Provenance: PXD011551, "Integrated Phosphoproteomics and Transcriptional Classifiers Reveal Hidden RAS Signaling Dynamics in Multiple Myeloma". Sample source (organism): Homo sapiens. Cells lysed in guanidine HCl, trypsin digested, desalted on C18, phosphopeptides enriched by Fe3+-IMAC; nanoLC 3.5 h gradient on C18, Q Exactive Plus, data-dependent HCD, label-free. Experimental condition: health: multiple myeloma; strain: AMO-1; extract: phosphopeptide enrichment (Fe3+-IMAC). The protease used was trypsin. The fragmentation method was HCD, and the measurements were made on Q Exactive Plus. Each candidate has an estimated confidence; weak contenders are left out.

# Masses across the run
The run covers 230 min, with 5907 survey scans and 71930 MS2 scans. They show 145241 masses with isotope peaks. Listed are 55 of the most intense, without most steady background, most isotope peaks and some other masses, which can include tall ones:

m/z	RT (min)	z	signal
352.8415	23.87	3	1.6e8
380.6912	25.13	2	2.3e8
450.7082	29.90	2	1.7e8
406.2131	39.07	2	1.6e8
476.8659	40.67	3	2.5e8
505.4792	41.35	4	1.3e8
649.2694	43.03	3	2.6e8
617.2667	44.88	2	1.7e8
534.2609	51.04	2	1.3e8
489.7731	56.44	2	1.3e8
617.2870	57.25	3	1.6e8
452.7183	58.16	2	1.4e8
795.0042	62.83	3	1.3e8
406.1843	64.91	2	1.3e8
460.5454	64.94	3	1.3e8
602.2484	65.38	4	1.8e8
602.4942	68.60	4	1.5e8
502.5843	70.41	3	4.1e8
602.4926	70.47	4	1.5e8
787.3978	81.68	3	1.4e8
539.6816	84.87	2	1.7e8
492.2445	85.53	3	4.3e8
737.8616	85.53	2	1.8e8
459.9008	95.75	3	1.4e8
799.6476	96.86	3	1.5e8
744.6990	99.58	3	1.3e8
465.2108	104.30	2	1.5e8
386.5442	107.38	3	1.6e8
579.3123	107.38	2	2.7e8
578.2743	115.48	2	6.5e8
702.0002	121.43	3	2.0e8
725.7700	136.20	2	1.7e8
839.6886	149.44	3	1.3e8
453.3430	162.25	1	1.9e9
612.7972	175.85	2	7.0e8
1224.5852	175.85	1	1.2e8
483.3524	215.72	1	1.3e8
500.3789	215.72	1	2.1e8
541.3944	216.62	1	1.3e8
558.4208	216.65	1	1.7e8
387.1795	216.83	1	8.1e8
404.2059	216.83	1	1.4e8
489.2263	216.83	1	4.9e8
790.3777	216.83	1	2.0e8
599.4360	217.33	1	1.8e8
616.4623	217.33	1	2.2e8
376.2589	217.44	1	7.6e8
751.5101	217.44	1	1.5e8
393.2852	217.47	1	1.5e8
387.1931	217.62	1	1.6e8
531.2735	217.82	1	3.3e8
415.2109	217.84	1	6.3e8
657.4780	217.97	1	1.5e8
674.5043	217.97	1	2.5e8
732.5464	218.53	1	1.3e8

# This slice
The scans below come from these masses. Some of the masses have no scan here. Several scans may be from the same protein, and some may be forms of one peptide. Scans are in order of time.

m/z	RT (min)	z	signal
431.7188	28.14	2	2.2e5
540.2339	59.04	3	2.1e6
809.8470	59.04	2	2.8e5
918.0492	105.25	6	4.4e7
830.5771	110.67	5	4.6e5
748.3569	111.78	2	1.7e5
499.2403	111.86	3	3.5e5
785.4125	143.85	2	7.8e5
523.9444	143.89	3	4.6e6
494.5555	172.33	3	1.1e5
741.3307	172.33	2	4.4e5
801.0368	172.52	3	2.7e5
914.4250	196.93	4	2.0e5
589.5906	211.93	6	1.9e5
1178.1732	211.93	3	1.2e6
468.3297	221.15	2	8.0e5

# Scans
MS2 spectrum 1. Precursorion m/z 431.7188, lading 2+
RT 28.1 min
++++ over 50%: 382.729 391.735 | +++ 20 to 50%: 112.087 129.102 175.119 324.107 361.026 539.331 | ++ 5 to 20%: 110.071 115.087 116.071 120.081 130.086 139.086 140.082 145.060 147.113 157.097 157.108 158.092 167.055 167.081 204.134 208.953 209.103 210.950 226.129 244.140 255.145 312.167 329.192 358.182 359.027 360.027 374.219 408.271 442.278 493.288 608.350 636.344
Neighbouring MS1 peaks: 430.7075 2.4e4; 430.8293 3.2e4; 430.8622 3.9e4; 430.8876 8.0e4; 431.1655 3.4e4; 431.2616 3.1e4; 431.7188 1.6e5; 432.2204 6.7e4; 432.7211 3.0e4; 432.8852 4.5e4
Fragment matches:
m/z 175.119: y1
m/z 442.278: y4
m/z 539.331: y5
m/z 324.107: b2
m/z 157.108: y1-H2O
m/z 158.092: y1-NH3
m/z 255.145: y2-NH3
m/z 226.129: b2-H3PO4
m/z 493.288: b5-H3PO4
m/z 382.729: parent-H3PO4(2+)
m/z 112.087: imm(R-NH3)
Possible sequences:
1) S[+79.9663]RPGIPR - 0.95

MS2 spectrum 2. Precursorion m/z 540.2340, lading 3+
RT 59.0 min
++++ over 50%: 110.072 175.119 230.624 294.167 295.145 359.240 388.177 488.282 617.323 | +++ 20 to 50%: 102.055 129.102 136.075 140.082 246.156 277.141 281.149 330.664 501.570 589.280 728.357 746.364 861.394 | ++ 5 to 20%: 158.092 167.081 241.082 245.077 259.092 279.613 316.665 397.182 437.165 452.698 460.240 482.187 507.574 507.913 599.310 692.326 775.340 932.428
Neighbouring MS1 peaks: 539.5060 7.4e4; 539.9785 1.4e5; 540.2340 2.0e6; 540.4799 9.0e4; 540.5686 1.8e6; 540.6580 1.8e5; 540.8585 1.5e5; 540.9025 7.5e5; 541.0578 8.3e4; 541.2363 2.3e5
Fragment matches:
m/z 175.119: y1
m/z 246.156: y2
m/z 359.240: y3
m/z 488.282: y4
m/z 617.323: y5
m/z 746.364: y6
m/z 861.394: y7
m/z 932.428: y8
m/z 294.167: b2
m/z 279.613: b4(2+)
m/z 437.165: b7(2+)
m/z 158.092: y1-NH3
m/z 599.310: y5-H2O
m/z 728.357: y6-H2O
m/z 692.326: y12-H3PO4(2+)
m/z 277.141: b2-NH3
m/z 460.240: b4-H3PO4
m/z 230.624: b4-H3PO4(2+)
m/z 589.280: b5-H3PO4
m/z 295.145: b5-H3PO4(2+)
m/z 330.664: b6-H3PO4(2+)
m/z 775.340: b7-H3PO4
m/z 388.177: b7-H3PO4(2+)
m/z 452.698: b8-H3PO4(2+)
m/z 507.574: parent-H3PO4(3+)
m/z 241.082: internal-EE-H2O
m/z 245.077: internal-DE
m/z 259.092: internal-EE
m/z 102.055: imm(E)
m/z 110.072: imm(H)
m/z 507.913: parent-H3PO4(3+) isotope
Possible sequences:
1) HRPS[+79.9663]EADEEELAR - 0.99

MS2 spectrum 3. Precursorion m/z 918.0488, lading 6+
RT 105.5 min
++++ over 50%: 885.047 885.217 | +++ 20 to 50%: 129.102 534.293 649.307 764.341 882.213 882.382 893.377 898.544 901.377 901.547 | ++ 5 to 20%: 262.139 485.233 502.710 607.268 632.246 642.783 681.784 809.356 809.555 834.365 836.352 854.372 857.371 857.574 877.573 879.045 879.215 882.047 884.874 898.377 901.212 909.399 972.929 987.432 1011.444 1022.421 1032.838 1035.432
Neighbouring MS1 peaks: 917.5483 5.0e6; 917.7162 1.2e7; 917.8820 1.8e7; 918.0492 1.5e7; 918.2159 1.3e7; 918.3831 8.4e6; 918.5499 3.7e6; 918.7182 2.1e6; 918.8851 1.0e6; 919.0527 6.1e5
Fragment matches: none made
Possible sequences: unknown

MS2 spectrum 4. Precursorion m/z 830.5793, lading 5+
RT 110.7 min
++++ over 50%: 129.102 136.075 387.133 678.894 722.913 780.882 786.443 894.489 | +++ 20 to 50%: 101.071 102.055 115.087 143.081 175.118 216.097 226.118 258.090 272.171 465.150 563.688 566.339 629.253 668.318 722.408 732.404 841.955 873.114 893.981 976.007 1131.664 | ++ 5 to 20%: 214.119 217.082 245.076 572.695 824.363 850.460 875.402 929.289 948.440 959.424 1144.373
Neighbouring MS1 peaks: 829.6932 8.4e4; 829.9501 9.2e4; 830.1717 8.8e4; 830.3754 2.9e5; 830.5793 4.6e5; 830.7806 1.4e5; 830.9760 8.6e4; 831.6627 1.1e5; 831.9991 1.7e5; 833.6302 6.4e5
Fragment matches:
m/z 175.118: y1
m/z 272.171: y2
m/z 1131.664: y9
m/z 566.339: y9(2+)
m/z 678.894: y11(2+)
m/z 722.408: y12(2+)
m/z 786.443: y14(2+)
m/z 850.460: y15(2+)
m/z 893.981: y16(2+)
m/z 873.114: y24(3+)
m/z 929.289: b7
m/z 465.150: b7(2+)
m/z 1144.373: b9
m/z 572.695: b9(2+)
m/z 841.955: y15-NH3(2+)
m/z 629.253: b5-H3PO4
m/z 563.688: b9-H2O(2+)
m/z 216.097: internal-SQ
m/z 226.118: internal-QP
m/z 258.090: internal-PC[+57.0215]
m/z 387.133: internal-PC[+57.0215]E
m/z 101.071: imm(Q)
m/z 102.055: imm(E)
m/z 136.075: imm(Y)
m/z 722.913: y12(2+) isotope
m/z 894.489: y16(2+) isotope
Possible sequences:
1) RHS[+79.9663]S[+79.9663]VSDSQPC[+57.0215]EPPSVGTEYSQGASPQPQHQLKKPR with an M+2 precursor - 0.80
2) RHS[+79.9663]SVS[+79.9663]DSQPC[+57.0215]EPPSVGTEYSQGASPQPQHQLKKPR with an M+2 precursor - 0.05

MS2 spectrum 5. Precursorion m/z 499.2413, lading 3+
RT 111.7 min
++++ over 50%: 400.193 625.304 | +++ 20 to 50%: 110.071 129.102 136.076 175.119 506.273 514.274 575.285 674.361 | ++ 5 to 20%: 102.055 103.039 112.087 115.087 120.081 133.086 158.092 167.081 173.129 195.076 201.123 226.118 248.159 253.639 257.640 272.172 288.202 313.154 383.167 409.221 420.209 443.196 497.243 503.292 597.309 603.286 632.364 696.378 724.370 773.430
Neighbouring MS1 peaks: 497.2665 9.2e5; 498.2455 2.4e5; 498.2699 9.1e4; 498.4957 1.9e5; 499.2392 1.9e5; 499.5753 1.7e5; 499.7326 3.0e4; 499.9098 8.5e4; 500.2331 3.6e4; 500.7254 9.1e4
Fragment matches:
m/z 175.119: y1
m/z 409.221: y3
m/z 506.273: y4
m/z 253.639: y4(2+)
m/z 400.193: b3
m/z 497.243: b4
m/z 625.304: b5
m/z 313.154: b5(2+)
m/z 724.370: b6
m/z 158.092: y1-NH3
m/z 575.285: y5-H3PO4
m/z 674.361: y6-H3PO4
m/z 773.430: y7-H3PO4
m/z 383.167: b3-NH3
m/z 597.309: a5
m/z 696.378: a6
m/z 226.118: internal-PQ
m/z 112.087: imm(R-NH3)
m/z 120.081: imm(F)
Possible sequences:
1) RQDPQVVS[+79.9663]PFSR - 0.99

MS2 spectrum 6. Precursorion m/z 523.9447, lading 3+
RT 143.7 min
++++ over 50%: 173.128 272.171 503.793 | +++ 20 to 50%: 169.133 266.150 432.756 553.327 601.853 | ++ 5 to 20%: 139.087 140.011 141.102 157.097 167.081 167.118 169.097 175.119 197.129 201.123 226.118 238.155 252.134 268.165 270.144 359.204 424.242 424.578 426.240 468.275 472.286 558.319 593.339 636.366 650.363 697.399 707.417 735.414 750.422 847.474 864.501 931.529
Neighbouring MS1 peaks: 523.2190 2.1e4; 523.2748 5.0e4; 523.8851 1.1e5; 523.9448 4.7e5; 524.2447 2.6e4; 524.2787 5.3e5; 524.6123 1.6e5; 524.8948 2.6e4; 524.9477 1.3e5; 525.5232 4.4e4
Fragment matches:
m/z 175.119: y1
m/z 272.171: y2
m/z 864.501: y7
m/z 432.756: y7(2+)
m/z 468.275: y8(2+)
m/z 503.793: y9(2+)
m/z 553.327: y10(2+)
m/z 601.853: y11(2+)
m/z 201.123: b2
m/z 750.422: y6-NH3
m/z 847.474: y7-NH3
m/z 424.242: y7-NH3(2+)
m/z 593.339: y11-NH3(2+)
m/z 636.366: y12-H3PO4(2+)
m/z 270.144: b3-H3PO4
m/z 173.128: a2
m/z 141.102: internal-AP-CO
m/z 169.097: internal-AP
m/z 169.133: internal-PV-CO
m/z 197.129: internal-PV
m/z 266.150: internal-APP
m/z 268.165: internal-PVA
Possible sequences:
1) SLS[+79.9663]PVAAPPLREPR - 0.99

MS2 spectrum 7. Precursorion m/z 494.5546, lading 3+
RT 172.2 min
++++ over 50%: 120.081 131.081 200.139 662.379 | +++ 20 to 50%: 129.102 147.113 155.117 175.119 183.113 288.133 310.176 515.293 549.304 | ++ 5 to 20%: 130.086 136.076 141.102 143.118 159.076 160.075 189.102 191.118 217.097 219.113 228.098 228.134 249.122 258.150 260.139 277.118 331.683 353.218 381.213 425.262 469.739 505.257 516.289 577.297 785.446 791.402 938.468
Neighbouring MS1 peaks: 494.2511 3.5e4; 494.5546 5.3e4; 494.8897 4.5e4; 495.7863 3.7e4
Fragment matches:
m/z 175.119: y1
m/z 515.293: y4
m/z 258.150: y4(2+)
m/z 331.683: y5(2+)
m/z 791.402: y6
m/z 938.468: y7
m/z 469.739: y7(2+)
m/z 505.257: y8(2+)
m/z 159.076: b2
m/z 228.098: b3-H3PO4
m/z 131.081: a2
m/z 120.081: imm(F)
Possible sequences:
1) SAS[+79.9663]FAFEFPKDR - 0.90
2) S[+79.9663]ASFAFEFPKDR - 0.10

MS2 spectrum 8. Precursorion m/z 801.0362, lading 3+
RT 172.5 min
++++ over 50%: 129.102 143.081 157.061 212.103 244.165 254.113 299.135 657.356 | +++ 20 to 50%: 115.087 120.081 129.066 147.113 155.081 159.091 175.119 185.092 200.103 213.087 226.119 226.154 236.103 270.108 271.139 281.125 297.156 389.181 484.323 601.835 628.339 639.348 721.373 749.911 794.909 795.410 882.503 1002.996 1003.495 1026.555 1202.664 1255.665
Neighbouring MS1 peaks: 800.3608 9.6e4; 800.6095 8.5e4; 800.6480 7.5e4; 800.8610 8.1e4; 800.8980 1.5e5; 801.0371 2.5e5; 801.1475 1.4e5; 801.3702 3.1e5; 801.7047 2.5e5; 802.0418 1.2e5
Fragment matches:
m/z 147.113: y1
m/z 244.165: y2
m/z 657.356: y7
m/z 882.503: y9
m/z 1026.555: y11
m/z 1255.665: y13
m/z 628.339: y13(2+)
m/z 721.373: y14(2+)
m/z 794.909: y15(2+)
m/z 1002.996: y19(2+)
m/z 143.081: b2
m/z 129.102: y1-H2O
m/z 226.154: y2-H2O
m/z 639.348: y7-H2O
m/z 212.103: b3-H2O
m/z 299.135: b4-H3PO4
m/z 115.087: a2
m/z 155.081: internal-PG
m/z 185.092: internal-SP
m/z 213.087: internal-PD
m/z 270.108: internal-PDG
m/z 120.081: imm(F)
m/z 159.091: imm(W)
m/z 795.410: y15(2+) isotope
m/z 1003.495: y19(2+) isotope
Possible sequences:
1) AASS[+79.9663]PDGFFWTQGSPKPGTASPK - 0.50
2) AAS[+79.9663]SPDGFFWTQGSPKPGTASPK - 0.40

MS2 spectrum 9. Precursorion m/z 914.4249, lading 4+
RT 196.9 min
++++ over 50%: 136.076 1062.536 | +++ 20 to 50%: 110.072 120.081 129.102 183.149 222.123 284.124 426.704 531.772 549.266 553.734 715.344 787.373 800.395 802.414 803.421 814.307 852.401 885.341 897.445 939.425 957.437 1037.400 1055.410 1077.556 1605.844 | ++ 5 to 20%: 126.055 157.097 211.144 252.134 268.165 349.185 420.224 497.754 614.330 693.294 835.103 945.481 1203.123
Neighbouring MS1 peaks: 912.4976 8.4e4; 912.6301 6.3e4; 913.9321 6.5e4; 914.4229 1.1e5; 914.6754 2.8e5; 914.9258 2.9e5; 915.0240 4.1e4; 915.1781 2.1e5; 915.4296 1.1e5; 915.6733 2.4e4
Fragment matches:
m/z 715.344: y6
m/z 852.401: y7
m/z 426.704: y7(2+)
m/z 1062.536: y9
m/z 531.772: y9(2+)
m/z 1605.844: y14
m/z 803.421: y14(2+)
m/z 1077.556: y20(2+)
m/z 1203.123: y23(2+)
m/z 802.414: y23(3+)
m/z 814.307: b8
m/z 885.341: b9
m/z 129.102: y1-H2O
m/z 420.224: y3-H2O
m/z 787.373: b9-H3PO4
m/z 1055.410: b11-H3PO4
m/z 183.149: internal-PL-CO
m/z 211.144: internal-PL
m/z 252.134: internal-PPG
m/z 268.165: internal-PLG
m/z 284.124: internal-PAD
m/z 349.185: internal-PPPG
m/z 549.266: internal-PPAPAD
m/z 110.072: imm(H)
m/z 136.076: imm(Y)
Possible sequences:
1) RSSSSS[+79.9663]AAAST[+79.9663]PPPGPPAPADPLGYLPLHGGYQYK - 0.20
2) RSSSS[+79.9663]SAAAST[+79.9663]PPPGPPAPADPLGYLPLHGGYQYK - 0.15
3) RSSS[+79.9663]SSAAAST[+79.9663]PPPGPPAPADPLGYLPLHGGYQYK - 0.10
4) RSSSSS[+79.9663]AAAS[+79.9663]TPPPGPPAPADPLGYLPLHGGYQYK - 0.10

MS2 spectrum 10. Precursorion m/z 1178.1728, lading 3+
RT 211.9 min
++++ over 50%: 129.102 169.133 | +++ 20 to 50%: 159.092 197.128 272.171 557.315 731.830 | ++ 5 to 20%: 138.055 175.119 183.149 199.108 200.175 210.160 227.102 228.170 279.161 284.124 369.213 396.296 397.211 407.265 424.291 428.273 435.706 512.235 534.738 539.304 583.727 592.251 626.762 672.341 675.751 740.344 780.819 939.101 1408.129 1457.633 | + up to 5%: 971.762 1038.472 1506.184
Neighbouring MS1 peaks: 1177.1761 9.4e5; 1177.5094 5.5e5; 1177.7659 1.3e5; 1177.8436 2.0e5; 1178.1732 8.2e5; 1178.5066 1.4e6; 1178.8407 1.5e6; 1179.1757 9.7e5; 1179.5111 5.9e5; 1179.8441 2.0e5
Fragment matches:
m/z 175.119: y1
m/z 272.171: y2
m/z 428.273: y3
m/z 557.315: y4
m/z 279.161: y4(2+)
m/z 672.341: y5
m/z 228.170: b2
m/z 424.291: b4
m/z 539.304: y4-H2O
m/z 435.706: y7-H3PO4(2+)
m/z 583.727: y9-H3PO4(2+)
m/z 210.160: b2-H2O
m/z 407.265: b4-NH3
m/z 200.175: a2
m/z 396.296: a4
m/z 284.124: internal-PEG
m/z 397.211: internal-PEGL
m/z 512.235: internal-PEGLD
m/z 159.092: imm(W)
Possible sequences:
1) KVPVPEGLDLDAWINEPLS[+79.9663]DS[+79.9663]ES[+79.9663]EDERPR - 0.60

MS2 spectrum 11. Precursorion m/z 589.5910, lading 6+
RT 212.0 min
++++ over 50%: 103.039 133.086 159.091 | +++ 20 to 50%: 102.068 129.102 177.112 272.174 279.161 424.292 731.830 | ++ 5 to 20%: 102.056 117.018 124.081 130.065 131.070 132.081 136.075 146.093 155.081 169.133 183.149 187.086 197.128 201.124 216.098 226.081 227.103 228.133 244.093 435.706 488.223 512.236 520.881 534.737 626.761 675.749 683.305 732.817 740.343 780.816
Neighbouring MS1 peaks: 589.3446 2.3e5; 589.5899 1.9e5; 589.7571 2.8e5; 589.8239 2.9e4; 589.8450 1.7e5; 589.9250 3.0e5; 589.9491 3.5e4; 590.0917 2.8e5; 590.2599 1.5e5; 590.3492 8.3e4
Fragment matches: none made
Possible sequences: no confident match

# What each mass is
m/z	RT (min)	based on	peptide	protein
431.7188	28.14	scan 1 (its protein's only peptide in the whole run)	S[+79.9663]RPGIPR	MYO18B (rests on one peptide)
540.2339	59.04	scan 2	HRPS[+79.9663]EADEEELAR	AP3D1 (or a close relative)
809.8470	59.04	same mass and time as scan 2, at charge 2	HRPS[+79.9663]EADEEELAR	AP3D1 (or a close relative)
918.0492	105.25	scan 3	unknown	-
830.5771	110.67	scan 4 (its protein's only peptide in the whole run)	RHS[+79.9663]S[+79.9663]VSDSQPC[+57.0215]EPPSVGTEYSQGASPQPQHQLKKPR with an M+2 precursor (site uncertain)	CUX1 (rests on one peptide)
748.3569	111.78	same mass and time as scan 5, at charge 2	RQDPQVVS[+79.9663]PFSR	NFX1
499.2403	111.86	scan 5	RQDPQVVS[+79.9663]PFSR	NFX1
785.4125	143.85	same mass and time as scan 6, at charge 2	SLS[+79.9663]PVAAPPLREPR	RBM15B
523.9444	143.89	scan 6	SLS[+79.9663]PVAAPPLREPR	RBM15B
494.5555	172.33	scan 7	SAS[+79.9663]FAFEFPKDR (site uncertain)	PRAG1
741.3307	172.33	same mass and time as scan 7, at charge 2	SAS[+79.9663]FAFEFPKDR (site uncertain)	PRAG1
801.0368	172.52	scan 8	AASS[+79.9663]PDGFFWTQGSPKPGTASPK (site uncertain)	PRAG1
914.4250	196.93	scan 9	RSSSSS[+79.9663]AAAST[+79.9663]PPPGPPAPADPLGYLPLHGGYQYK (only a guess)	RBM15B, if the peptide is right
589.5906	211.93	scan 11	unknown	-
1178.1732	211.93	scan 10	KVPVPEGLDLDAWINEPLS[+79.9663]DS[+79.9663]ES[+79.9663]EDERPR (uncertain)	AP3D1 (or a close relative), if the peptide is right
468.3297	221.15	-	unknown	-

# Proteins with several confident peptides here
- Scans 7 and 8: 2 peptides of Inactive tyrosine-protein kinase PRAG1 (PRAG1, Q86YV5). These scans cover residues 694-705 and 824-846 of its 1406 residues.